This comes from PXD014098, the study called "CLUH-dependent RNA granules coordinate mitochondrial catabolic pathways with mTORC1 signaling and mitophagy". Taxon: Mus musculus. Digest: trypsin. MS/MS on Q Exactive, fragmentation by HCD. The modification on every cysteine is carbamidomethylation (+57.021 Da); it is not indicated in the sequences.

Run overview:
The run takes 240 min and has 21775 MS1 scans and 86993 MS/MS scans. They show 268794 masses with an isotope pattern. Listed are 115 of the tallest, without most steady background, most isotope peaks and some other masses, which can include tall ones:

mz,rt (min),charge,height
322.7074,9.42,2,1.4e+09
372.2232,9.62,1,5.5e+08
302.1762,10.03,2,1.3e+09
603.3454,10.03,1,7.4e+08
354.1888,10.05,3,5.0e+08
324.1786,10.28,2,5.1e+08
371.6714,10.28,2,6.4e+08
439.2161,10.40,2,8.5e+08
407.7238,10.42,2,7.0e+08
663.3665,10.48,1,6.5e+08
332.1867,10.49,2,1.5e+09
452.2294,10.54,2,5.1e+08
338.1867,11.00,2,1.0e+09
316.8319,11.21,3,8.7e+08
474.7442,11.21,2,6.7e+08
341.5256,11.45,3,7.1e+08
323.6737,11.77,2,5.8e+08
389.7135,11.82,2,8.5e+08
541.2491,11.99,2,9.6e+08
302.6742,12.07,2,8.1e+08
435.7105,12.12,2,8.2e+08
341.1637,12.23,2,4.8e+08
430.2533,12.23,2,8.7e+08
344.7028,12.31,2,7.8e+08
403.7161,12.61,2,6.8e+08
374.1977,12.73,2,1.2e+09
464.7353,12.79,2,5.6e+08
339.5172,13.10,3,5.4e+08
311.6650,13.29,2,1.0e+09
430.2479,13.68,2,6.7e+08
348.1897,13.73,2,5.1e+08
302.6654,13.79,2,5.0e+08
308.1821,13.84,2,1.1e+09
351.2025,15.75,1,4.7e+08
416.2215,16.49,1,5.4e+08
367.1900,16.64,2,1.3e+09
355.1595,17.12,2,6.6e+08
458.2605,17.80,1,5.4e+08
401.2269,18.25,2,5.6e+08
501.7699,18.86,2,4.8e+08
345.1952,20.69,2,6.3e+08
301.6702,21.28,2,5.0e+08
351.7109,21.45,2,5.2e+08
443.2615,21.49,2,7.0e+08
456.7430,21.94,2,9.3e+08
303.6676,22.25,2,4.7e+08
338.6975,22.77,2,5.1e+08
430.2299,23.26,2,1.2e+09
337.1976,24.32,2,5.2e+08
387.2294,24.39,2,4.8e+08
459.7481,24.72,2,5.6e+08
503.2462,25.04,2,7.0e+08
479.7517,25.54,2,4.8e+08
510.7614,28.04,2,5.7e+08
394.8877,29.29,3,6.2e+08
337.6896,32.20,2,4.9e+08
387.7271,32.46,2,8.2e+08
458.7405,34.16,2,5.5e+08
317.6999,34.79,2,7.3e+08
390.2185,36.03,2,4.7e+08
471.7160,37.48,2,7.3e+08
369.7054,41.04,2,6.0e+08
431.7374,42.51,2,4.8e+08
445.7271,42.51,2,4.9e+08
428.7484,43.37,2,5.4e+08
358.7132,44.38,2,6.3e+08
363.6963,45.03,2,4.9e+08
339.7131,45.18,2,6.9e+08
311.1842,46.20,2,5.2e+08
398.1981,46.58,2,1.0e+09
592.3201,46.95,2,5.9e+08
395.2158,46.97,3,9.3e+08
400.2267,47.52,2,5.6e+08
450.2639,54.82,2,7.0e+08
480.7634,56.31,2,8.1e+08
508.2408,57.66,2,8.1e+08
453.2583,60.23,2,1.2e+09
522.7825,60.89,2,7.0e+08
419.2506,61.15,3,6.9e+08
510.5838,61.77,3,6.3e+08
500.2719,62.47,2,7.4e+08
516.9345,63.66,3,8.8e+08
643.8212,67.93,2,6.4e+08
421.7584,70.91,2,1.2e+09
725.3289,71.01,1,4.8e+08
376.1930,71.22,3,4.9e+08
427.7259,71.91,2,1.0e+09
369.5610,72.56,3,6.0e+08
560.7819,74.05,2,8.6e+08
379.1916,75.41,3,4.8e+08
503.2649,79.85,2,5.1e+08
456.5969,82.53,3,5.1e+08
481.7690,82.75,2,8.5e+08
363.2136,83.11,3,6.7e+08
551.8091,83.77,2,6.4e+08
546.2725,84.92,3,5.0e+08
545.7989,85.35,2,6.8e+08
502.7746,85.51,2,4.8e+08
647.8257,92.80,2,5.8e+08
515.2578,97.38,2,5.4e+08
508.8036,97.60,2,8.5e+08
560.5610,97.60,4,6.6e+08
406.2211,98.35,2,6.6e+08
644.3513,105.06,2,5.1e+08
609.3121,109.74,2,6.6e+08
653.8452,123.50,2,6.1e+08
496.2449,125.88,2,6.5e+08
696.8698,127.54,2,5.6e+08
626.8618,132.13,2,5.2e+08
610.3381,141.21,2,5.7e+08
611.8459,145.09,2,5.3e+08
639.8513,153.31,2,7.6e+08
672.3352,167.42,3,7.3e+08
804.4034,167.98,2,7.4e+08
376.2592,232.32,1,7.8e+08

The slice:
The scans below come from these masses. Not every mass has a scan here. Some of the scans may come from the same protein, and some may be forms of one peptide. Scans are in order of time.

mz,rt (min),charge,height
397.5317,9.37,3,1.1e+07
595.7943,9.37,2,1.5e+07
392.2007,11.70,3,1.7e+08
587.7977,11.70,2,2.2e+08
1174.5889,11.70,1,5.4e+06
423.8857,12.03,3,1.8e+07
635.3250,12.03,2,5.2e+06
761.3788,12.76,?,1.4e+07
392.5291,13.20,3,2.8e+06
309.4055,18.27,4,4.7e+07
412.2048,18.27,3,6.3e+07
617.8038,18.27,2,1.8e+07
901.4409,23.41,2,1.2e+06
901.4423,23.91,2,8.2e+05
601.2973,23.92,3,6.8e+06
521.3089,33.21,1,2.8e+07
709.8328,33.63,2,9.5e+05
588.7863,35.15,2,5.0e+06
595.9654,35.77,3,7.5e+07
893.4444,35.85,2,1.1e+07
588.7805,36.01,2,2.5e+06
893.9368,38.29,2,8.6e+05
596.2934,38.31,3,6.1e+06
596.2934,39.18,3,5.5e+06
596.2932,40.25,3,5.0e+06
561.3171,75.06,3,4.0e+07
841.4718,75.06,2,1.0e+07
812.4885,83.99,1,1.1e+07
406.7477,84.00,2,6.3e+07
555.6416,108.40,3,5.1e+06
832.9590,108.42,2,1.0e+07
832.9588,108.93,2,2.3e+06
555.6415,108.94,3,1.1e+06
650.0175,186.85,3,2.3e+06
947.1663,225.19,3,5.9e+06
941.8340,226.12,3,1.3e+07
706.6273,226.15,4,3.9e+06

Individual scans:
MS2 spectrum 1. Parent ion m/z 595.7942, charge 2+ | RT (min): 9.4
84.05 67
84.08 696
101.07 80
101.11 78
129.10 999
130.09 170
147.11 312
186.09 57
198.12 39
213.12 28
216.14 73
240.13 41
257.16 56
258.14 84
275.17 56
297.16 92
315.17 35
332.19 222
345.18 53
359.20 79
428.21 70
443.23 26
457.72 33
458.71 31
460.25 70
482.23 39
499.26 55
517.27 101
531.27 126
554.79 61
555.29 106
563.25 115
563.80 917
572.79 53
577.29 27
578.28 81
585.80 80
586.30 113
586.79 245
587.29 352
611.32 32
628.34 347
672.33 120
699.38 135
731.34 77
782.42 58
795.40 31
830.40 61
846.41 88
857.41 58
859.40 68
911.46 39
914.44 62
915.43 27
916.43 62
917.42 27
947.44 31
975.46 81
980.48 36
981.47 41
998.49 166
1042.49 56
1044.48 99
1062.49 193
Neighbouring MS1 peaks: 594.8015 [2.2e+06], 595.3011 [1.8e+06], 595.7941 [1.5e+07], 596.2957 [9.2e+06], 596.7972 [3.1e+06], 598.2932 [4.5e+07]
Ion assignments:
- 129.10: y1-18
- 563.80: precursor-64^2
- 84.08: imm(K-17)
- 587.29: precursor-17^2
- 628.34: y6
- 147.11: y1
- 586.79: precursor-18^2
- 332.19: y3
- 1062.49: y10
- 130.09: y1-17
- 998.49: y10-64
- 699.38: y7
- 563.25: b5
- 1044.48: b10
- 297.16: internal-PAQ
- 846.41: y8
- 258.14: y2-17
- 975.46: y9
- 101.07: imm(Q)
- 101.11: a1
- 731.34: b7
- 216.14: b2
- 428.21: b4-64
- 460.25: y4
- 859.40: b8
- 84.05: imm(E-18)
- 782.42: y8-64
- 275.17: y2
- 257.16: y2-18
- 499.26: b5-64
- 345.18: b3
- 240.13: internal-APA
- 198.12: b2-18
- 911.46: y9-64
- 482.23: internal-PAQGQ
- 980.48: b10-64
- 315.17: y3-17
- 611.32: y6-17
- 458.71: b9^2
- 795.40: b8-64
- 443.23: y4-17
Peptide call: KSEM[Oxidation]APAQGQK [0.99]

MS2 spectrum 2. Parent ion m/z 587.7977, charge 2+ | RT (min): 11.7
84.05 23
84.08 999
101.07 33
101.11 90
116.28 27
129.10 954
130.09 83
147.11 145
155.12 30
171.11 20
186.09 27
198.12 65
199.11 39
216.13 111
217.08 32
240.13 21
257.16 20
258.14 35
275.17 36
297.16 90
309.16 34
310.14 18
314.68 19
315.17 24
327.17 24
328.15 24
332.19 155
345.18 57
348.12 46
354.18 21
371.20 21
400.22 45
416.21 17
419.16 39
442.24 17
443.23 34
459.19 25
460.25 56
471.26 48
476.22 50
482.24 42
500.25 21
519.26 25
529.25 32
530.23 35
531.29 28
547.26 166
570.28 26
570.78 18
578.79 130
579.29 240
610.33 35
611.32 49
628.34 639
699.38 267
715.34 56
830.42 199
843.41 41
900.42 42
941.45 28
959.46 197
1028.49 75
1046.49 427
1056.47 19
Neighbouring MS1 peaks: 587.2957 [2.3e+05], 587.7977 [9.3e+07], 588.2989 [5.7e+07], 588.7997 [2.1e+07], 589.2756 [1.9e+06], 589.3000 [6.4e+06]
Compared with scan 1, this peptide measures about 15.99 Da lighter. Shared peaks include scan 1's b2, b3, y1, y2, y3, y4, y6 and y7. Shifted by that mass: scan 1's b5 to 547.26, b7 to 715.34, b8 to 843.41, b10 to 1028.49, y8 to 830.42.
Ion assignments:
- 84.08: imm(K-17)
- 129.10: y1-18
- 628.34: y6
- 1046.49: y10
- 699.38: y7
- 579.29: precursor-17^2
- 830.42: y8
- 959.46: y9
- 547.26: b5
- 332.19: y3
- 147.11: y1
- 578.79: precursor-18^2
- 216.13: b2
- 101.11: a1
- 297.16: internal-PAQ
- 130.09: y1-17
- 1028.49: b10
- 198.12: b2-18
- 345.18: b3
- 715.34: b7
- 460.25: y4
- 476.22: b4
- 611.32: y6-17
- 348.12: internal-SEM
- 482.24: internal-PAQGQ
- 900.42: b9
- 843.41: b8
- 419.16: internal-SEMA
- 199.11: b2-17
- 275.17: y2
- 530.23: b5-17
- 258.14: y2-17
- 443.23: y4-17
- 101.07: imm(Q)
- 217.08: internal-SE
- 529.25: b5-18
- 941.45: y9-18
- 531.29: y5
- 186.09: internal-QG
- 519.26: a5
- 459.19: b4-17
- 315.17: y3-17
- 327.17: b3-18
- 328.15: b3-17
- 84.05: imm(E-18)
- 240.13: internal-APA
- 354.18: internal-PAQG
- 257.16: y2-18
- 314.68: y6^2
- 442.24: y4-18
Peptide call: KSEMAPAQGQK [0.99]

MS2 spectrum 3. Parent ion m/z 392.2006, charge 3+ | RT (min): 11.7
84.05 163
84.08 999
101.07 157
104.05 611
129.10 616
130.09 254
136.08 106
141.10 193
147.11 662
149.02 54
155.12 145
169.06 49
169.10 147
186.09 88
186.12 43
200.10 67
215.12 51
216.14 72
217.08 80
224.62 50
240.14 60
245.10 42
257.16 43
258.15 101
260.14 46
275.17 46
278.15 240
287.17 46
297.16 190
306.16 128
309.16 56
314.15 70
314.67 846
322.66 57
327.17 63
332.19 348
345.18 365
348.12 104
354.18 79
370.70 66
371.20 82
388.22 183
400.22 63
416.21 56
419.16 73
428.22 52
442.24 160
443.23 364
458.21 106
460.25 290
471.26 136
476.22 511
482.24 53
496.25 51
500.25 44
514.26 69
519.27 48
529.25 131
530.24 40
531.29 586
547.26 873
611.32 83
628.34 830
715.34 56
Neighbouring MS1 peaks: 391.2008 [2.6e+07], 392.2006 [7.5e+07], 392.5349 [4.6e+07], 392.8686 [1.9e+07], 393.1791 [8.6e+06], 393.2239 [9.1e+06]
The same neutral mass as scan 2, at another charge and at about the same time. Shared peaks include that scan's b7, y1, y2, y3, y4, y5, y6 and y6^2.
Ion assignments:
- 84.08: imm(K-17)
- 547.26: b5
- 314.67: y6^2
- 628.34: y6
- 147.11: y1
- 129.10: y1-18
- 104.05: imm(M)
- 531.29: y5
- 476.22: b4
- 345.18: b3
- 443.23: y4-17
- 332.19: y3
- 460.25: y4
- 130.09: y1-17
- 141.10: internal-AP-28
- 297.16: internal-PAQ
- 84.05: imm(E-18)
- 442.24: y4-18
- 101.07: imm(Q)
- 169.10: internal-AP
- 529.25: b5-18
- 306.16: y6-17^2
- 458.21: b4-18
- 348.12: internal-SEM
- 258.15: y2-17
- 186.09: internal-QG
- 611.32: y6-17
- 217.08: internal-SE
- 354.18: internal-PAQG
- 419.16: internal-SEMA
- 216.14: b2
- 314.15: b6-17^2
- 514.26: y5-17
- 200.10: internal-AQ
- 327.17: b3-18
- 240.14: internal-APA
- 322.66: b6^2
- 715.34: b7
- 482.24: internal-PAQGQ
- 275.17: y2
- 257.16: y2-18
Peptide call: KSEMAPAQGQK [0.99]

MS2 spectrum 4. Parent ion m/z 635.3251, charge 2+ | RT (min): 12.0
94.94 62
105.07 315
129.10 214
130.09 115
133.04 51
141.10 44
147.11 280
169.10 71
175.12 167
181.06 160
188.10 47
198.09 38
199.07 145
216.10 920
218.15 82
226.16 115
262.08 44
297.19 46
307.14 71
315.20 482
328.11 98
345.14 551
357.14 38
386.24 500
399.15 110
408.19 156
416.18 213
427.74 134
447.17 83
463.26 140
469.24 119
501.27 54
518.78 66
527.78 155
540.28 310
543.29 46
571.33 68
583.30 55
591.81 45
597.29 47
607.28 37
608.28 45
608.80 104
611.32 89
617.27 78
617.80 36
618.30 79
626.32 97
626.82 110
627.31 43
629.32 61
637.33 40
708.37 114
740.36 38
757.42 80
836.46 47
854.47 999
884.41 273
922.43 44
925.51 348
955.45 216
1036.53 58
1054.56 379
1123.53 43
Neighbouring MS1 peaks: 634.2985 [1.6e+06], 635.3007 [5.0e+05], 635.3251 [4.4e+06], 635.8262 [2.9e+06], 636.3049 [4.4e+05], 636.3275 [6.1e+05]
Ion assignments:
- 854.47: y8
- 216.10: b2
- 345.14: b3
- 386.24: y4
- 315.20: y3
- 1054.56: y10
- 925.51: y9
- 540.28: internal-PKQDA
- 147.11: y1
- 884.41: b8
- 955.45: b9
- 129.10: y1-18
- 416.18: b4
- 527.78: y10^2
- 199.07: b2-17
- 463.26: y9^2
- 427.74: y8^2
- 469.24: internal-PKQD
- 130.09: y1-17
- 226.16: internal-PK
- 399.15: b4-17
- 626.82: precursor-17^2
- 328.11: b3-17
- 626.32: precursor-18^2
- 611.32: y6-18
- 218.15: y2
- 757.42: y7
- 169.10: internal-AP
- 518.78: y10-18^2
- 583.30: y11-17^2
- 501.27: y5
- 188.10: a2
- 836.46: y8-18
- 297.19: y3-18
- 591.81: y11^2
- 141.10: internal-AP-28
- 1123.53: b11
- 637.33: internal-PKQDAP
- 198.09: b2-18
Peptide call: SQEAPKQDAPAK [0.99]

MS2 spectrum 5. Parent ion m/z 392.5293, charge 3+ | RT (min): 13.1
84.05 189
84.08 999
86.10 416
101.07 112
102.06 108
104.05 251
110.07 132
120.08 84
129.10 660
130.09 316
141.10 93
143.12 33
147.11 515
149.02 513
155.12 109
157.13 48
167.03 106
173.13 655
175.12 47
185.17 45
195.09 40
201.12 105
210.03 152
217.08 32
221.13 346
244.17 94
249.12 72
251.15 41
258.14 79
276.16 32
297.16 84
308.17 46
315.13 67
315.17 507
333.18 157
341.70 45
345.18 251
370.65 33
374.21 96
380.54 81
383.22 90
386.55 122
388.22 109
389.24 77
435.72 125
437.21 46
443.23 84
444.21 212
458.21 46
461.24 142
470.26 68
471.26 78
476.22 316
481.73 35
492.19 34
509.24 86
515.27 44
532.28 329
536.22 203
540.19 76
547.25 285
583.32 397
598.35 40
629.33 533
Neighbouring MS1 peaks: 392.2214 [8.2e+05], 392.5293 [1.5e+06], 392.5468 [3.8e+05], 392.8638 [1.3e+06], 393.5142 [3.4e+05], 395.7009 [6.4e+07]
Relative to scan 2, this peptide measures about 0.99 Da heavier. The peaks in common include that scan's b3, b4, b5 and y1. Shifted by that mass: that scan's y2 to 276.16, y3 to 333.18, y4 to 461.24, y5 to 532.28, y6 to 629.33.
Ion assignments:
- 84.08: imm(K-17)
- 129.10: y1-18
- 629.33: y6
- 147.11: y1
- 315.17: y6^2
- 532.28: y5
- 130.09: y1-17
- 476.22: b4
- 547.25: b5
- 345.18: b3
- 104.05: imm(M)
- 444.21: y4-17
- 84.05: imm(E-18)
- 333.18: y3
- 461.24: y4
- 101.07: imm(Q)
- 102.06: imm(E)
- 297.16: internal-PAQ
- 443.23: y4-18
- 258.14: y2-18
- 315.13: internal-QGQ[Deamidated]
- 458.21: b4-18
- 276.16: y2
Peptide call: KSEMAPAQGQ[Deamidated]K [0.99]

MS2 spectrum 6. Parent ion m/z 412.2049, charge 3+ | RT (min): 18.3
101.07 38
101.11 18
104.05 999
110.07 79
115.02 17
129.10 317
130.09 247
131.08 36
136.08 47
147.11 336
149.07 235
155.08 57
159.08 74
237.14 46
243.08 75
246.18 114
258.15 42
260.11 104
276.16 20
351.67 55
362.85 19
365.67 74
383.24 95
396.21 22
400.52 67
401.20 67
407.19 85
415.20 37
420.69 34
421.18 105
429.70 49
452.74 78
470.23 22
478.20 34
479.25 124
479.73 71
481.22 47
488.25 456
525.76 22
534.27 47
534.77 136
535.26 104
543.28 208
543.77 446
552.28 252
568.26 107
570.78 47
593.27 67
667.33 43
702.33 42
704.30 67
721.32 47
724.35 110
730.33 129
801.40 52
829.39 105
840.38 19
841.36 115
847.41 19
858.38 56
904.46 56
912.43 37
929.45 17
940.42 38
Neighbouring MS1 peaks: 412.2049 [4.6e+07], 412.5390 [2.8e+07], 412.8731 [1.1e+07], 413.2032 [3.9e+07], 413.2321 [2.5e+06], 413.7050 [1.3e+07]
Ion assignments:
- 104.05: imm(M)
- 488.25: y8^2
- 543.77: y9-17^2
- 147.11: y1
- 129.10: y1-18
- 552.28: y9^2
- 130.09: y1-17
- 543.28: y9-18^2
- 479.25: y8-18^2
- 246.18: y2
- 260.11: b2
- 383.24: y3
- 110.07: imm(H)
- 452.74: y7^2
- 243.08: b2-17
- 136.08: imm(Y)
- 237.14: internal-HV
- 101.07: imm(Q)
- 101.11: imm(K)
Peptide call: MQASYRDHVK [0.99]
Further peaks fit a co-eluting peptide: TGVYEEK, 2+, precursor 413.20. Ions: b2 159.08, b3 258.15, y2 276.16, y4 568.26, y5 667.33, y6 724.35

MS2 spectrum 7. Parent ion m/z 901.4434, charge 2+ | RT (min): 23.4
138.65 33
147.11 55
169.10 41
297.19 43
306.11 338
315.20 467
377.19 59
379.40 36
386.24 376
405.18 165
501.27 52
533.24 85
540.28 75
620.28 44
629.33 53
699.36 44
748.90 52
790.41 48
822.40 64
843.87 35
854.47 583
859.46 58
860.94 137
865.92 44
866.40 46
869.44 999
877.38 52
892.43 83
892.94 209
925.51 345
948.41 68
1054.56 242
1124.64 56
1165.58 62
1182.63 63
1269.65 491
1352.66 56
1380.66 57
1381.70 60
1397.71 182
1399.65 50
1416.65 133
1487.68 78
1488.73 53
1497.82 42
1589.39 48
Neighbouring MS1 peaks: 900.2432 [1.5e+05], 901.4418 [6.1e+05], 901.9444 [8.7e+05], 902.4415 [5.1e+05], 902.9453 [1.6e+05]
Against scan 4, the neutral mass is about 532.24 Da heavier. The peaks in common include that scan's y1, y3, y4, y5, y8, y9 and y10. Shifted by that mass: scan 4's b3 to 877.38 (b8 here), b4 to 948.41 (b9 here), b8 to 1416.65 (b13 here), b9 to 1487.68 (b14 here).
Ion assignments:
- 869.44: precursor-64^2
- 854.47: y8
- 1269.65: y12
- 315.20: y3
- 386.24: y4
- 925.51: y9
- 306.11: b3
- 1054.56: y10
- 892.94: precursor-17^2
- 1397.71: y13
- 405.18: b4
- 1416.65: b13
- 533.24: b5
- 892.43: precursor-18^2
- 1487.68: b14
- 540.28: internal-PKQDA
- 948.41: b9
- 822.40: y15^2
- 1182.63: y11
- 1165.58: y11-17
- 377.19: a4
- 1380.66: y13-17
- 1352.66: b13-64
- 147.11: y1
- 629.33: y6
- 501.27: y5
- 877.38: b8
- 748.90: y14^2
- 790.41: y15-64^2
- 699.36: y13^2
- 865.92: y16^2
- 620.28: b6
- 297.19: y3-18
- 169.10: internal-AP
Peptide call: ASM[Oxidation]VQSQEAPKQDAPAK [0.99]

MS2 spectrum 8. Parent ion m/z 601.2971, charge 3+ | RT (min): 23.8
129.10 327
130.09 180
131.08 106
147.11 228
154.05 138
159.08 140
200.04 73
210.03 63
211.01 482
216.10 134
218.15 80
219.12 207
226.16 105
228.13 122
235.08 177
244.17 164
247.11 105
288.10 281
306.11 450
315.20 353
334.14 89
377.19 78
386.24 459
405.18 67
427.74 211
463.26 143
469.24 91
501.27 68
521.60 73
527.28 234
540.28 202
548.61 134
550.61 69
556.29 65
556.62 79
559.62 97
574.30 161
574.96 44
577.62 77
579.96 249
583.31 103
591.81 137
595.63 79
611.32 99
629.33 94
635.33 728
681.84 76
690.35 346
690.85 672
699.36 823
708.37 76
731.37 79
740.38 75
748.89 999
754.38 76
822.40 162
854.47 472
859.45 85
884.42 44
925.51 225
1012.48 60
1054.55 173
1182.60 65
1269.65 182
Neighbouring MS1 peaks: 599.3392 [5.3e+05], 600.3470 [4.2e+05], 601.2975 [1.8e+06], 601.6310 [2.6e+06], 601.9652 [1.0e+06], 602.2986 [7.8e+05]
Same neutral mass as scan 7, in a different charge state and at about the same time. Shared peaks include that scan's y6, y8, y9, y10, y12, y13^2, y14^2 and y15^2.
Ion assignments:
- 748.89: y14^2
- 699.36: y13^2
- 635.33: y12^2
- 690.85: y13-17^2
- 854.47: y8
- 386.24: y4
- 306.11: b3
- 315.20: y3
- 690.35: y13-18^2
- 129.10: y1-18
- 288.10: b3-18
- 579.96: precursor-64^3
- 147.11: y1
- 925.51: y9
- 427.74: y8^2
- 219.12: internal-M[Oxidation]V-28
- 540.28: internal-PKQDA
- 1269.65: y12
- 130.09: y1-17
- 235.08: internal-SM[Oxidation]
- 1054.55: y10
- 822.40: y15^2
- 463.26: y9^2
- 159.08: b2
- 591.81: y11^2
- 216.10: internal-QS
- 548.61: y15^3
- 228.13: internal-VQ
- 131.08: a2
- 226.16: internal-PK
- 247.11: internal-M[Oxidation]V
- 611.32: y6-18
- 629.33: y6
- 469.24: b5-64
- 334.14: internal-SM[Oxidation]V
- 218.15: y2
- 595.63: precursor-17^3
- 377.19: a4
- 577.62: y16^3
- 501.27: y5
- 405.18: b4
- 884.42: b9-64
Peptide call: ASM[Oxidation]VQSQEAPKQDAPAK [0.99]

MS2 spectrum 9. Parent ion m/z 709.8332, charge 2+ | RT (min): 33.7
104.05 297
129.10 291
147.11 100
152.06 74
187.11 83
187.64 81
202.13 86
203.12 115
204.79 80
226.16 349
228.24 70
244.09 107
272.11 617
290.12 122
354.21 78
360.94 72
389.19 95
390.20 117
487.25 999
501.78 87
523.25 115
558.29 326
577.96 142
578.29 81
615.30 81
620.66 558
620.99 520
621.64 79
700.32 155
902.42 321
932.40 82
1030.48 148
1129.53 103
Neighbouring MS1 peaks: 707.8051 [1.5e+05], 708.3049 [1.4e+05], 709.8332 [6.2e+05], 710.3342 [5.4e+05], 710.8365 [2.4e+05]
Ion assignments:
- 487.25: y4
- 272.11: b3-18
- 226.16: internal-PK
- 558.29: y5
- 902.42: y8
- 104.05: imm(M)
- 1030.48: y9
- 290.12: b3
- 390.20: y3
- 244.09: y2-18
- 1129.53: y10
- 389.19: b4
- 932.40: b9
- 354.21: internal-PKQ
Peptide call: ASMVQSQEAPKQD [0.99]

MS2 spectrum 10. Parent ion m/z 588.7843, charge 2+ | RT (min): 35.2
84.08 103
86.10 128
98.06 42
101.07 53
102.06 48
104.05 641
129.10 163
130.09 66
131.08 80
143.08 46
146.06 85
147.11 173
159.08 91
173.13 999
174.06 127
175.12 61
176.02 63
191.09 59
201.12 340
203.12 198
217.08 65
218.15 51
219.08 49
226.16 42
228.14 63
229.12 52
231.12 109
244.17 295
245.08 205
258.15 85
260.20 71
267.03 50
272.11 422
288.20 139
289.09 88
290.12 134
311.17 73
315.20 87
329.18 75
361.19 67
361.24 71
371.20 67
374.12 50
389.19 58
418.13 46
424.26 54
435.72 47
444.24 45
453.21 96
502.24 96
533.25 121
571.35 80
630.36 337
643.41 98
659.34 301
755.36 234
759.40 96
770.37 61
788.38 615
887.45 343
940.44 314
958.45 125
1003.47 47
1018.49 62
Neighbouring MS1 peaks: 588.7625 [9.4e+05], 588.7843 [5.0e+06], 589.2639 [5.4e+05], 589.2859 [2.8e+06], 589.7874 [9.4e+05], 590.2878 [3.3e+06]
Compared with scan 9, this peptide measures about 242.10 Da lighter. The peaks in common include that scan's b3 and b4. Shifted by that mass: that scan's y9 to 788.38 (y7 here), y10 to 887.45 (y8 here).
Ion assignments:
- 104.05: imm(M)
- 788.38: y7
- 272.11: b3-18
- 887.45: y8
- 659.34: y6
- 244.17: y2
- 147.11: y1
- 129.10: y1-18
- 290.12: b3
- 84.08: imm(K-17)
- 159.08: b2
- 315.20: y3
- 131.08: a2
- 361.19: a4
- 130.09: y1-17
- 1018.49: y9
- 770.37: y7-18
- 389.19: b4
- 101.07: imm(Q)
- 102.06: imm(E)
- 444.24: y4
- 226.16: y2-18
Peptide call: ASMVQ[Deamidated]SQEAPK [0.99]

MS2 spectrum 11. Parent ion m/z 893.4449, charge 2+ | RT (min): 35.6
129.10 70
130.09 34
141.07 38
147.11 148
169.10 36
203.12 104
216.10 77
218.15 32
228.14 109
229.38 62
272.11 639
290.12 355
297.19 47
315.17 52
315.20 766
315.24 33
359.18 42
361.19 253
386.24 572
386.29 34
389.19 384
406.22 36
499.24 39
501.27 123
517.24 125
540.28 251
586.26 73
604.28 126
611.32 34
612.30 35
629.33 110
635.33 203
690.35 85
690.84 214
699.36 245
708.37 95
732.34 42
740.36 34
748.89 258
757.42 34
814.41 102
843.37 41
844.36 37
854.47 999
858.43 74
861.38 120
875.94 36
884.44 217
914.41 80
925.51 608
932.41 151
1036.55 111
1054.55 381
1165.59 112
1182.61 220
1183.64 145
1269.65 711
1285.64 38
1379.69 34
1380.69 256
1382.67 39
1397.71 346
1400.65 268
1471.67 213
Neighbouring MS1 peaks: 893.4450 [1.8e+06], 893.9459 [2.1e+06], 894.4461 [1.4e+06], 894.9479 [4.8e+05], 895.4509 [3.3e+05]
Relative to scan 8, the neutral mass is about 15.99 Da lighter. Shared peaks include that scan's y6, y8, y9, y10, y12, y12^2, y13^2 and y14^2. Shifted by that mass, divided by the ion's charge: that scan's b3 to 290.12, b4 to 389.19, y15^2 to 814.41.
Ion assignments:
- 854.47: y8
- 315.20: y3
- 1269.65: y12
- 272.11: b3-18
- 925.51: y9
- 386.24: y4
- 389.19: b4
- 1054.55: y10
- 290.12: b3
- 1397.71: y13
- 1400.65: b13
- 748.89: y14^2
- 1380.69: y13-17
- 361.19: a4
- 540.28: internal-PKQDA
- 699.36: y13^2
- 1182.61: y11
- 884.44: precursor-18^2
- 690.84: y13-17^2
- 635.33: y12^2
- 932.41: b9
- 147.11: y1
- 604.28: b6
- 517.24: b5
- 501.27: y5
- 861.38: b8
- 1165.59: y11-17
- 1036.55: y10-18
- 629.33: y6
- 228.14: internal-VQ
- 814.41: y15^2
- 690.35: y13-18^2
- 914.41: b9-18
- 216.10: internal-QS
- 586.26: b6-18
- 129.10: y1-18
- 315.17: internal-VQS
- 297.19: y3-18
- 359.18: internal-MVQ
- 732.34: b7
- 843.37: b8-18
- 499.24: b5-18
- 169.10: internal-AP
- 612.30: y6-17
- 757.42: y7
- 130.09: y1-17
- 1379.69: y13-18
- 611.32: y6-18
- 218.15: y2
Peptide call: ASMVQSQEAPKQDAPAK [0.99]

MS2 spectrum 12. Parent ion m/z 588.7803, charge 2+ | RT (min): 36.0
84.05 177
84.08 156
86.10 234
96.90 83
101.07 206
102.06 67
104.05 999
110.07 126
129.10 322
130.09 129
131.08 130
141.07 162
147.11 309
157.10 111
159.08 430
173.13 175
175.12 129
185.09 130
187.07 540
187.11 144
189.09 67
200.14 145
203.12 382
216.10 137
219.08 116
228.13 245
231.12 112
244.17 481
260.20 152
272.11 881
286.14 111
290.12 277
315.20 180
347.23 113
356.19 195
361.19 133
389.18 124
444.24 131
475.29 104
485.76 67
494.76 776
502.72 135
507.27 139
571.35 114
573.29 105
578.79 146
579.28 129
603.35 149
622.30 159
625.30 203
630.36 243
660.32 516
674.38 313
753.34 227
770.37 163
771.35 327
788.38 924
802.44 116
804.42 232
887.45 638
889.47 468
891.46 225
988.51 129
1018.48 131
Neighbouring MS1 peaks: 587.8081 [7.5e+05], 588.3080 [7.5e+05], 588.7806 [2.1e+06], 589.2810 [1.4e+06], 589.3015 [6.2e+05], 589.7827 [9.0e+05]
Same precursor as scan 10. A modification may sit on another residue here, which would move the fragments between the two sites. Recurring here: that scan's b3, b4, y1, y2, y3, y7, y8 and y9.
Ion assignments:
- 104.05: imm(M)
- 788.38: y7
- 272.11: b3-18
- 887.45: y8
- 660.32: y6
- 244.17: y2
- 159.08: b2
- 203.12: internal-MV-28
- 771.35: y7-17
- 129.10: y1-18
- 147.11: y1
- 290.12: b3
- 228.13: internal-VQ
- 101.07: imm(Q)
- 315.20: y3
- 84.05: imm(E-18)
- 770.37: y7-18
- 141.07: b2-18
- 84.08: imm(K-17)
- 200.14: internal-VQ-28
- 216.10: internal-QS
- 1018.48: y9
- 131.08: a2
- 130.09: y1-17
- 389.18: b4
- 219.08: internal-SM
- 231.12: internal-MV
- 573.29: y5
- 102.06: imm(E)
Peptide call: ASMVQSQ[Deamidated]EAPK [0.95]

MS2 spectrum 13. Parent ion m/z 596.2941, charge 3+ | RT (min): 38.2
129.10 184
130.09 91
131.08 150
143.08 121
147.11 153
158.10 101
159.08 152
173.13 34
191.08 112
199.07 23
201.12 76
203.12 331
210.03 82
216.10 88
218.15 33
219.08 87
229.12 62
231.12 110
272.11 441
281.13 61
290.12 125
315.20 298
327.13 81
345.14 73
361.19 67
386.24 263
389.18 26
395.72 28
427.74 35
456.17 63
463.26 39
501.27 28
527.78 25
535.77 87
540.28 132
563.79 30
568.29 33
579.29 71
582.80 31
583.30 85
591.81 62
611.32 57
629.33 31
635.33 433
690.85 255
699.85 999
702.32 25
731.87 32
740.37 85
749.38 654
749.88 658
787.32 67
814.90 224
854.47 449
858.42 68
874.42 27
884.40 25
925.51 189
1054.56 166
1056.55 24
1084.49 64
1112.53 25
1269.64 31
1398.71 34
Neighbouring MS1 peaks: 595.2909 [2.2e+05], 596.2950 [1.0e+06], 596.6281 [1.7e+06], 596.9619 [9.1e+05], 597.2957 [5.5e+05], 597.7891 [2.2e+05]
Against scan 11, the neutral mass is about 0.99 Da heavier. Recurring here: scan 11's y4, y5, y6, y8, y9, y10, y12 and y12^2. Moved by the same mass, divided by the ion's charge: scan 11's y13^2 to 699.85, y14^2 to 749.38, y15^2 to 814.90.
Ion assignments:
- 699.85: y13^2
- 749.88: y14^2 iso1
- 749.38: y14^2
- 854.47: y8
- 272.11: b3-18
- 635.33: y12^2
- 203.12: internal-MV-28
- 315.20: y3
- 386.24: y4
- 690.85: y13-18^2
- 814.90: y15^2
- 925.51: y9
- 129.10: y1-18
- 1054.56: y10
- 147.11: y1
- 159.08: b2
- 131.08: a2
- 540.28: internal-PKQDA
- 290.12: b3
- 191.08: internal-SM-28
- 231.12: internal-MV
- 130.09: y1-17
- 216.10: internal-SQ
- 219.08: internal-SM
- 740.37: y14-18^2
- 583.30: y11-17^2
- 327.13: internal-Q[Deamidated]SQ-18
- 201.12: y2-17
- 345.14: internal-Q[Deamidated]SQ
- 858.42: y16^2
- 361.19: a4
- 591.81: y11^2
- 229.12: internal-VQ[Deamidated]
- 611.32: y6-18
- 463.26: y9^2
- 427.74: y8^2
- 218.15: y2
- 582.80: y11-18^2
- 1269.64: y12
- 629.33: y6
- 501.27: y5
- 389.18: b4
- 527.78: y10^2
Peptide call: ASMVQ[Deamidated]SQEAPKQDAPAK [0.99]

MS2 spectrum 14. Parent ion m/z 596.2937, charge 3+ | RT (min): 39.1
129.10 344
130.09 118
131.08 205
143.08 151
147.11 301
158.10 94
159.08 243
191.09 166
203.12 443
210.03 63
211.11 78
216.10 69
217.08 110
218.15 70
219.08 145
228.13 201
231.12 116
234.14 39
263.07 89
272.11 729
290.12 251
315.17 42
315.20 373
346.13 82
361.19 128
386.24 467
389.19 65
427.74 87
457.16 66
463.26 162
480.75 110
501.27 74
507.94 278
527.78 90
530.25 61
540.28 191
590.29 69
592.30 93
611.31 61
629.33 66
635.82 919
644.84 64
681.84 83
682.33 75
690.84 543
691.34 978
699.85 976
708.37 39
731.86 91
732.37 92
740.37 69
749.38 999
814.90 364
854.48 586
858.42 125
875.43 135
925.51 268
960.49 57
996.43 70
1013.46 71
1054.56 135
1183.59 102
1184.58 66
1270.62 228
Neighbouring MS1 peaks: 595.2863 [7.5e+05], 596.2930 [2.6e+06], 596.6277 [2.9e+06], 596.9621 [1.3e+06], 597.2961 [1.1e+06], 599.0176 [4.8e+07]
Same precursor as scan 13. A modification may sit on another residue here, which would move the fragments between the two sites. Recurring here: that scan's y9, y9^2, y10, y10^2, y13^2, y14^2, y15^2 and y16^2.
Ion assignments:
- 749.38: y14^2
- 691.34: y13-17^2
- 699.85: y13^2
- 635.82: y12^2
- 272.11: b3-18
- 854.48: y8
- 690.84: y13-18^2
- 386.24: y4
- 203.12: internal-MV-28
- 315.20: y3
- 814.90: y15^2
- 129.10: y1-18
- 147.11: y1
- 925.51: y9
- 290.12: b3
- 159.08: b2
- 131.08: a2
- 228.13: internal-VQ
- 540.28: internal-PKQDA
- 191.09: internal-SM-28
- 463.26: y9^2
- 219.08: internal-SM
- 1054.56: y10
- 361.19: a4
- 858.42: y16^2
- 130.09: y1-17
- 231.12: internal-MV
- 217.08: internal-SQ[Deamidated]
- 1183.59: y11
- 592.30: y11^2
- 527.78: y10^2
- 427.74: y8^2
- 346.13: internal-SQ[Deamidated]E
- 501.27: y5
- 218.15: y2
- 216.10: internal-QS
- 740.37: y14-18^2
- 590.29: precursor-18^3
- 629.33: y6
- 389.19: b4
- 611.31: y6-18
- 315.17: y6^2
Peptide call: ASMVQSQ[Deamidated]EAPKQDAPAK [0.99]

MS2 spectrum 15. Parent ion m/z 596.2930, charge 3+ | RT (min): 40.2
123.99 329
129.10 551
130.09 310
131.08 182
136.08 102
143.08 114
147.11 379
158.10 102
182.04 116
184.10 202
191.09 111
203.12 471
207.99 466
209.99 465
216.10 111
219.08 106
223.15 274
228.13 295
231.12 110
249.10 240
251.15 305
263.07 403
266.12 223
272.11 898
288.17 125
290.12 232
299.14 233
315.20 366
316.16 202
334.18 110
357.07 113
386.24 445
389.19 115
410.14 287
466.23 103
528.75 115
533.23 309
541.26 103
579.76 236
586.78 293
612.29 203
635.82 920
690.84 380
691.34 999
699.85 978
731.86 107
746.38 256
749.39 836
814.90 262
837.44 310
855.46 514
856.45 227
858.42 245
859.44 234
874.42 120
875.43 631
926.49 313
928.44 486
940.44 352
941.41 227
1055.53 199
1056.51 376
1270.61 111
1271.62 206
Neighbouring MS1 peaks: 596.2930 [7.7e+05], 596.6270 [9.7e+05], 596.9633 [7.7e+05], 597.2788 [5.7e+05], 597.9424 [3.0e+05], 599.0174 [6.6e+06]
Same precursor as scan 14. A modification may sit on another residue here, which would move the fragments between the two sites. Shared peaks include scan 14's y1, y3, y4, y12^2, y13^2, y14^2, y15^2 and y16^2.
Ion assignments:
- 691.34: y13-17^2
- 699.85: y13^2
- 635.82: y12^2
- 272.11: b3-18
- 749.39: y14^2
- 129.10: y1-18
- 855.46: y8
- 203.12: internal-MV-28
- 386.24: y4
- 690.84: y13-18^2
- 147.11: y1
- 315.20: y3
- 926.49: y9
- 130.09: y1-17
- 837.44: y8-18
- 228.13: internal-VQ
- 814.90: y15^2
- 858.42: y16^2
- 290.12: b3
- 612.29: y6-18
- 1055.53: y10
- 131.08: a2
- 389.19: b4
- 191.09: internal-SM-28
- 1270.61: y12
- 216.10: internal-QS
- 231.12: internal-MV
- 219.08: internal-SM
- 541.26: internal-PKQ[Deamidated]DA
Peptide call: ASMVQSQEAPKQ[Deamidated]DAPAK [0.95]

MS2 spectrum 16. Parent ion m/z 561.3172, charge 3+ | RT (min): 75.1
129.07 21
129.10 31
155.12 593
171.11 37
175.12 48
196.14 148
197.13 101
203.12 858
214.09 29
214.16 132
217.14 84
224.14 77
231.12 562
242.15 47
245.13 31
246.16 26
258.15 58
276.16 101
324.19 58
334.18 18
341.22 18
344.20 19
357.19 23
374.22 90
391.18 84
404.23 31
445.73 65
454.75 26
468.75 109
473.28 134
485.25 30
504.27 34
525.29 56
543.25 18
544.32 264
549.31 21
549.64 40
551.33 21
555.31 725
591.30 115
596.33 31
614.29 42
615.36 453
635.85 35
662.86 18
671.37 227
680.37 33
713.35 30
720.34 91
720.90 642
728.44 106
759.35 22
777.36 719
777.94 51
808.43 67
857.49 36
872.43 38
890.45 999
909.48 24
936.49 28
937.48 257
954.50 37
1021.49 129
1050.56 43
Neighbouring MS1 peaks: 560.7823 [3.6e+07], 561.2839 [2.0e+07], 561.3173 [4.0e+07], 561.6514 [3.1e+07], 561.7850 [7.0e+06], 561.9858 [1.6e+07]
Ion assignments:
- 555.31: precursor-18^3
- 720.90: y13^2
- 615.36: y6
- 544.32: y5
- 937.48: b8-17
- 671.37: y12^2
- 473.28: y4
- 214.16: a2
- 468.75: b8-18^2
- 728.44: y7
- 374.22: y3
- 224.14: b2-18
- 808.43: b7-17
- 324.19: b3-17
- 525.29: b9-18^2
- 175.12: y1
- 242.15: b2
- 1050.56: b9-17
- 954.50: b8
- 171.11: internal-VA
- 857.49: y8
- 635.85: y11^2
- 680.37: b6-17
- 404.23: b7-18^2
- 596.33: b11-18^2
- 485.25: internal-AREQ
- 936.49: b8-18
- 246.16: y2
- 357.19: y3-17
- 551.33: b5-17
- 543.25: internal-REQE
- 662.86: y12-17^2
- 341.22: b3
Peptide call: QLVAREQEIAAVQAR [0.99]
Further peaks fit a co-eluting peptide: VMIGESIDEK, 2+, precursor 560.78. Ions: b2 231.12, y2 276.16, b3 344.20, y3 391.18, y4 504.27, y5 591.30, y6 720.34, y7 777.36, y8 890.45, y9 1021.49

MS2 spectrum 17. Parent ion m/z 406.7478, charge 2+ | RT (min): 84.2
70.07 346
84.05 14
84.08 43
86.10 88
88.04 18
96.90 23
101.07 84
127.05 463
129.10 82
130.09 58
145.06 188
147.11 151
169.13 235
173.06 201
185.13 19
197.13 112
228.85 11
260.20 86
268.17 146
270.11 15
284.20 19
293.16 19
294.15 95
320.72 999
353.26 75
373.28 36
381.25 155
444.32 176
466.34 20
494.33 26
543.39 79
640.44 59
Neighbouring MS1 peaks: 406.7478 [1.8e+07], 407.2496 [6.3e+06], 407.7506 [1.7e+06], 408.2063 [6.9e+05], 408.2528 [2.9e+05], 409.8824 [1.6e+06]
Ion assignments:
- 320.72: y6^2
- 70.07: imm(P)
- 169.13: internal-PV-28
- 173.06: b2
- 145.06: a2
- 444.32: y4
- 381.25: internal-PVAI
- 147.11: y1
- 268.17: internal-PVA
- 197.13: internal-PV
- 86.10: imm(L/I)
- 260.20: y2
- 129.10: y1-18
- 543.39: y5
- 640.44: y6
- 130.09: y1-17
- 84.08: imm(K-17)
- 373.28: y3
- 494.33: internal-PVAIL
- 185.13: internal-AI
- 284.20: internal-VAI
- 88.04: imm(D)
- 270.11: b3
Peptide call: GDPVAILK [0.95]

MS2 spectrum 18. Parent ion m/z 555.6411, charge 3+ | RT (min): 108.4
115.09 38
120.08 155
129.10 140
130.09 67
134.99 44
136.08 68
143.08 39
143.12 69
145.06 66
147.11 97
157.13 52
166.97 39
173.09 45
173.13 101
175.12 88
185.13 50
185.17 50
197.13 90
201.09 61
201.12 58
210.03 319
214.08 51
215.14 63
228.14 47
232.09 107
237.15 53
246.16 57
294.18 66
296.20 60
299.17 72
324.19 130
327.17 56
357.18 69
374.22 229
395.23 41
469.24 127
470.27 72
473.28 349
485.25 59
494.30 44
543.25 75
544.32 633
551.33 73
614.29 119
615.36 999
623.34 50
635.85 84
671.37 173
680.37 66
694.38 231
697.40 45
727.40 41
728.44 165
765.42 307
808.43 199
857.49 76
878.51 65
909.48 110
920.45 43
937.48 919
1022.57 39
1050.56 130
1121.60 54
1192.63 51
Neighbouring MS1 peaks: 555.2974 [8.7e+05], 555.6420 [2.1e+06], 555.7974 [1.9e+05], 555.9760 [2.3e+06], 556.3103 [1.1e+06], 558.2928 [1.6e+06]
Compared with scan 16, this peptide measures about 17.03 Da lighter. Shared peaks include that scan's y3, y4, y5, y6, y7, y8, y11^2 and y12^2. Shifted by that mass: that scan's b3 to 324.19, b8 to 937.48.
Ion assignments:
- 615.36: y6
- 937.48: b8
- 544.32: y5
- 473.28: y4
- 374.22: y3
- 808.43: b7
- 671.37: y12^2
- 728.44: y7
- 324.19: b3
- 1050.56: b9
- 469.24: b8^2
- 909.48: a8
- 197.13: a2
- 175.12: y1
- 635.85: y11^2
- 857.49: y8
- 543.25: internal-REQE
- 551.33: b5
- 299.17: internal-AVQ
- 357.18: y3-17
- 680.37: b6
- 296.20: a3
- 485.25: internal-AREQ
- 246.16: y2
- 1121.60: b10
- 237.15: y4^2
- 157.13: internal-IA-28
- 1192.63: b11
- 185.13: internal-IA
- 228.14: internal-VQ
- 920.45: b8-17
- 395.23: b4
- 1022.57: a9
- 143.08: internal-AA
- 115.09: internal-AA-28
Peptide call: [Gln->pyro-Glu]-QLVAREQEIAAVQAR [0.99]
Further peaks fit a co-eluting peptide: SGSLAAESIFK, 2+, precursor 555.30. Ions: b2 145.06, y1 147.11, b3 232.09, y2 294.18, y4 494.30, y5 623.34, y6 694.38, y7 765.42

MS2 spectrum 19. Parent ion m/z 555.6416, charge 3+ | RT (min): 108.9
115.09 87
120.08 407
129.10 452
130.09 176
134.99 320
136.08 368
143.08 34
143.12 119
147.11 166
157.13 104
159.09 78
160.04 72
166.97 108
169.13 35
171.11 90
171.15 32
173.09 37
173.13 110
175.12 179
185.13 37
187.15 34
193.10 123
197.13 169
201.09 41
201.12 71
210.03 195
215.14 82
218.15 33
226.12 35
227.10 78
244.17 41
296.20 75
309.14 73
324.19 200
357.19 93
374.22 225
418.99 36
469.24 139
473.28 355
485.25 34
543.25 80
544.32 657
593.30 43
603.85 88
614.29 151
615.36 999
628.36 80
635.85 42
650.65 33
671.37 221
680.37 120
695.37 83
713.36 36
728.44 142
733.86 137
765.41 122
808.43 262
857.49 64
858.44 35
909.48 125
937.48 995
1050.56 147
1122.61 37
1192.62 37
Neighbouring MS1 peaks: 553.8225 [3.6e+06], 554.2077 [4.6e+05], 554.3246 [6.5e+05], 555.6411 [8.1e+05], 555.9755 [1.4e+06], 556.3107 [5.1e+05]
Same precursor as scan 18. The peaks in common include that scan's y3, y4, y5, y6, y7, y8, y11^2 and y12^2.
Ion assignments:
- 615.36: y6
- 937.48: b8
- 544.32: y5
- 473.28: y4
- 808.43: b7
- 374.22: y3
- 671.37: y12^2
- 324.19: b3
- 175.12: y1
- 197.13: a2
- 1050.56: b9
- 728.44: y7
- 469.24: b8^2
- 909.48: a8
- 680.37: b6
- 143.12: internal-VA-28
- 157.13: internal-IA-28
- 357.19: y3-17
- 171.11: internal-VA
- 115.09: internal-AA-28
- 543.25: internal-REQE
- 296.20: a3
- 857.49: y8
- 635.85: y11^2
- 185.13: internal-IA
- 143.08: internal-AA
- 485.25: internal-AREQ
Peptide call: [Gln->pyro-Glu]-QLVAREQEIAAVQAR [0.99]

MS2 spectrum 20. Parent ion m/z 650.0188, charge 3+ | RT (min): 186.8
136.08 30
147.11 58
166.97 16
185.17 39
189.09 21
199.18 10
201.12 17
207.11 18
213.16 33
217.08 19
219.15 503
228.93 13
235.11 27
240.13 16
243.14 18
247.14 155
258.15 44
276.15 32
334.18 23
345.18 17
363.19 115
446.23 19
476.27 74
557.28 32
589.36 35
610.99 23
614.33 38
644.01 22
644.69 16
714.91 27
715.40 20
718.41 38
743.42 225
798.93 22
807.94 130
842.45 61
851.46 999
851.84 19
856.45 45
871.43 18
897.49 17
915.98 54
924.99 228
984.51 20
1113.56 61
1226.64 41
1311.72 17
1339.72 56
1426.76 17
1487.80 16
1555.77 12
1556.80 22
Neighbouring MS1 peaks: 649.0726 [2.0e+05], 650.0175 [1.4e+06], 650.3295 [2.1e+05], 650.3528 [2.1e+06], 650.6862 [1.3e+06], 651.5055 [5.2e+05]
Ion assignments:
- 851.46: y15^2
- 219.15: a2
- 924.99: y16^2
- 743.42: y13^2
- 247.14: b2
- 807.94: y14^2
- 363.19: y3
- 476.27: y4
- 842.45: y15-18^2
- 147.11: y1
- 915.98: y16-18^2
- 258.15: y2-18
- 589.36: y5
- 276.15: y2
- 235.11: internal-FS
- 714.91: y12^2
- 334.18: b3
- 644.01: precursor-18^3
- 798.93: y14-18^2
- 189.09: internal-SE-28
- 217.08: internal-SE
- 207.11: internal-FS-28
- 243.14: internal-IE
- 201.12: internal-LS
- 345.18: y3-18
Peptide call: VFSEGEAQRLIEILSEK [0.99]

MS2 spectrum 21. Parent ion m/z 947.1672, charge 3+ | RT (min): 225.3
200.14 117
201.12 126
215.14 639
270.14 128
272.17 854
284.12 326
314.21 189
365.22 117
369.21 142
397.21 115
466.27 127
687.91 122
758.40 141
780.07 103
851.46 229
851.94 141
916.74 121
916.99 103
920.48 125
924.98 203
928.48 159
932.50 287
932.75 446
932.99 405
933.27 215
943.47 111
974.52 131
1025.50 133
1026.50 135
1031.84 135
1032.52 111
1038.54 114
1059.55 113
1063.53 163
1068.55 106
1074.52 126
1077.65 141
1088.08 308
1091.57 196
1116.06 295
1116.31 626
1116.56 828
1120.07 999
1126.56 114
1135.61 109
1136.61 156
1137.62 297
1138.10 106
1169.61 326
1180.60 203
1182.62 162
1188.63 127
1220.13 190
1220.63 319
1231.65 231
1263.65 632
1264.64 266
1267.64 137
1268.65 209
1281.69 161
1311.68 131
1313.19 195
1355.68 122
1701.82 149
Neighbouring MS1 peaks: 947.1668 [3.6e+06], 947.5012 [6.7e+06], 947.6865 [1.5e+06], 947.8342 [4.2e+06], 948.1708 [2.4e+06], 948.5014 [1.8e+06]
Ion assignments:
- 1120.07: y20^2
- 215.14: b2
- 1263.65: y23^2
- 1169.61: y21^2
- 1220.63: y22^2 iso1
- 1088.08: y20-64^2
- 1231.65: y23-64^2
- 851.46: y15^2
- 924.98: y16^2
- 1091.57: y19^2
- 1313.19: y24^2
- 1220.13: y22^2
- 314.21: b3
- 1182.62: b22^2
- 974.52: y17^2
Peptide call: TLVSTVGSM[Oxidation]VFSEGEAQRLIEILSEK [0.90]

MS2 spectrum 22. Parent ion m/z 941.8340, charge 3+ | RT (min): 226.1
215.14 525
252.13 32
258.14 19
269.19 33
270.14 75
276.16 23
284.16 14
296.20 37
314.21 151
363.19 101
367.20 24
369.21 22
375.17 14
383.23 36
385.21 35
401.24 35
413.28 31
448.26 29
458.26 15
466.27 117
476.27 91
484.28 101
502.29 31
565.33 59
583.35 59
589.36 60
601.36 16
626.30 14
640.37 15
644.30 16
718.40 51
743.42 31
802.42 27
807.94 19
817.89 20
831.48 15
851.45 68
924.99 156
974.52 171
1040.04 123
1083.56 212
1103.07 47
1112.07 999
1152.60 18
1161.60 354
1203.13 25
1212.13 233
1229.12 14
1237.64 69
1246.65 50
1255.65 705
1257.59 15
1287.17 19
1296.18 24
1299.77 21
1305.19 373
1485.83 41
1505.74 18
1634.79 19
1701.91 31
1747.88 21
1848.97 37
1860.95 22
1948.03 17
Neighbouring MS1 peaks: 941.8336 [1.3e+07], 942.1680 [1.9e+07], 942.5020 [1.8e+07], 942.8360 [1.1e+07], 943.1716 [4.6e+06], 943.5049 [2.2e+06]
Against scan 21, the neutral mass is about 16.00 Da lighter. Shared peaks include scan 21's b2, b3, y15^2, y16^2 and y17^2. Shifted by that mass, divided by the ion's charge: scan 21's y19^2 to 1083.56, y20^2 to 1112.07, y21^2 to 1161.60, y22^2 to 1212.13, y23^2 to 1255.65.
Ion assignments:
- 1112.07: y20^2
- 1255.65: y23^2
- 215.14: b2
- 1305.19: y24^2
- 1161.60: y21^2
- 1212.13: y22^2
- 1083.56: y19^2
- 974.52: y17^2
- 924.99: y16^2
- 314.21: b3
- 1040.04: y18^2
- 363.19: y3
- 484.28: b5-18
- 476.27: y4
- 851.45: y15^2
- 589.36: y5
- 583.35: b6-18
- 718.40: y6
- 1246.65: y23-18^2
- 1103.07: y20-18^2
- 1485.83: y13
- 296.20: b3-18
- 1848.97: y16
- 383.23: b4-18
- 401.24: b4
- 502.29: b5
- 1701.91: y15
- 743.42: y13^2
- 1203.13: y22-18^2
- 1296.18: y24-18^2
- 276.16: y2
- 1299.77: y11
- 258.14: y2-18
- 807.94: y14^2
- 1152.60: y21-18^2
- 1948.03: y17
- 601.36: b6
- 831.48: y7
- 640.37: b7-18
- 458.26: y4-18
- 375.17: internal-VGSM
Peptide call: TLVSTVGSMVFSEGEAQRLIEILSEK [0.99]

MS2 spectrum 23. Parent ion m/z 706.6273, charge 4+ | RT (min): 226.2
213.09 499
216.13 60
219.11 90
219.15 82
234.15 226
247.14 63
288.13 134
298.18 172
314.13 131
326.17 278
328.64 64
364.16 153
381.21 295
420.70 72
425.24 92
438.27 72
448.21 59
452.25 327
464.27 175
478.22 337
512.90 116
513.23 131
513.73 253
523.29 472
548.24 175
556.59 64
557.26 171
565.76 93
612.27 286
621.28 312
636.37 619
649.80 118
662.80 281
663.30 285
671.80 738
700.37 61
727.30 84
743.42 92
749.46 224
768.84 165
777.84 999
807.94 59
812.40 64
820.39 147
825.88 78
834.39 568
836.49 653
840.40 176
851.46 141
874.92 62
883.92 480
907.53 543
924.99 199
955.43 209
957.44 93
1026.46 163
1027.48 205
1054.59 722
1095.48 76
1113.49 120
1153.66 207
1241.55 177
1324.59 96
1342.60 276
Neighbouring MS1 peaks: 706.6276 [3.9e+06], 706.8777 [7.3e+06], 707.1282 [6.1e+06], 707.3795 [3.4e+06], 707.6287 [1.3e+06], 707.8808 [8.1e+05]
Same neutral mass as scan 22, at another charge and at about the same time. Recurring here: that scan's y13^2, y14^2, y15^2 and y16^2.
Ion assignments:
- 924.99: y16^2
- 464.27: y8-17^2
- 851.46: y15^2
- 743.42: y13^2
- 807.94: y14^2
Peptide call: TLVSTVGSMVFSEGEAQRLIEILSEK [0.60]

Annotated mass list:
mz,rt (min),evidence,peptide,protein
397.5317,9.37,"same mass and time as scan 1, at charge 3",KSEM[Oxidation]APAQGQK,Rrbp1
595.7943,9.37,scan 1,KSEM[Oxidation]APAQGQK,Rrbp1
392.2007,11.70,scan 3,KSEMAPAQGQK,Rrbp1
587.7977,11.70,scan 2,KSEMAPAQGQK,Rrbp1
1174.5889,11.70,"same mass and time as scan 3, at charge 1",KSEMAPAQGQK,Rrbp1
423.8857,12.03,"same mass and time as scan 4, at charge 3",SQEAPKQDAPAK,Rrbp1
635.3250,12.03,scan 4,SQEAPKQDAPAK,Rrbp1
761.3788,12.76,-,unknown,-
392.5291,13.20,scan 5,KSEMAPAQGQ[Deamidated]K,Rrbp1
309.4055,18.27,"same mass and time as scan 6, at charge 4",MQASYRDHVK,Rrbp1
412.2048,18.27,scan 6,MQASYRDHVK,Rrbp1
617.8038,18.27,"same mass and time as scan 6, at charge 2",MQASYRDHVK,Rrbp1
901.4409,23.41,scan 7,ASM[Oxidation]VQSQEAPKQDAPAK,Rrbp1
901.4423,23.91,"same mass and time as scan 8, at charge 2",ASM[Oxidation]VQSQEAPKQDAPAK,Rrbp1
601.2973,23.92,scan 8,ASM[Oxidation]VQSQEAPKQDAPAK,Rrbp1
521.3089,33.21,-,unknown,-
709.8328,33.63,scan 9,ASMVQSQEAPKQD,Rrbp1
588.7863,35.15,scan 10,ASMVQ[Deamidated]SQEAPK,Rrbp1
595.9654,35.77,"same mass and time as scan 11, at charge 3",ASMVQSQEAPKQDAPAK,Rrbp1
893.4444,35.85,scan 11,ASMVQSQEAPKQDAPAK,Rrbp1
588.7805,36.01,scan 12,ASMVQSQ[Deamidated]EAPK,Rrbp1
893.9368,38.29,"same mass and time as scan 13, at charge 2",ASMVQ[Deamidated]SQEAPKQDAPAK,Rrbp1
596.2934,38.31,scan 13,ASMVQ[Deamidated]SQEAPKQDAPAK,Rrbp1
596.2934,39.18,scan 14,ASMVQSQ[Deamidated]EAPKQDAPAK,Rrbp1
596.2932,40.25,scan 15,ASMVQSQEAPKQ[Deamidated]DAPAK,Rrbp1
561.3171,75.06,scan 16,QLVAREQEIAAVQAR,Rrbp1
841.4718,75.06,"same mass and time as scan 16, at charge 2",QLVAREQEIAAVQAR,Rrbp1
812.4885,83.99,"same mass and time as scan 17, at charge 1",GDPVAILK,Rrbp1
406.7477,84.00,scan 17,GDPVAILK,Rrbp1
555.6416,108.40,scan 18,[Gln->pyro-Glu]-QLVAREQEIAAVQAR,Rrbp1
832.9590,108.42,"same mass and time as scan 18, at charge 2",[Gln->pyro-Glu]-QLVAREQEIAAVQAR,Rrbp1
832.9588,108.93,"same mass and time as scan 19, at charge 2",[Gln->pyro-Glu]-QLVAREQEIAAVQAR,Rrbp1
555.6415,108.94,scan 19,[Gln->pyro-Glu]-QLVAREQEIAAVQAR,Rrbp1
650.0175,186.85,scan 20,VFSEGEAQRLIEILSEK,Rrbp1
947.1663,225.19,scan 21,TLVSTVGSM[Oxidation]VFSEGEAQRLIEILSEK,Rrbp1
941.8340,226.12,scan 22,TLVSTVGSMVFSEGEAQRLIEILSEK,Rrbp1
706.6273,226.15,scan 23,TLVSTVGSMVFSEGEAQRLIEILSEK (uncertain),"Rrbp1, if the peptide is right"

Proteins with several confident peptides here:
- Scans 1, 2, 3, 4, 5, 6, 7, 8, 9, 10, 11, 12, 13, 14, 15, 16, 17, 18, 19, 20, 21 and 22: 10 peptides of Ribosome-binding protein 1 (Rrbp1, Q99PL5). These scans cover residues 802-829, 855-880, 895-902 and 950-974 of its 1605 residues. Scan 23 may belong here too.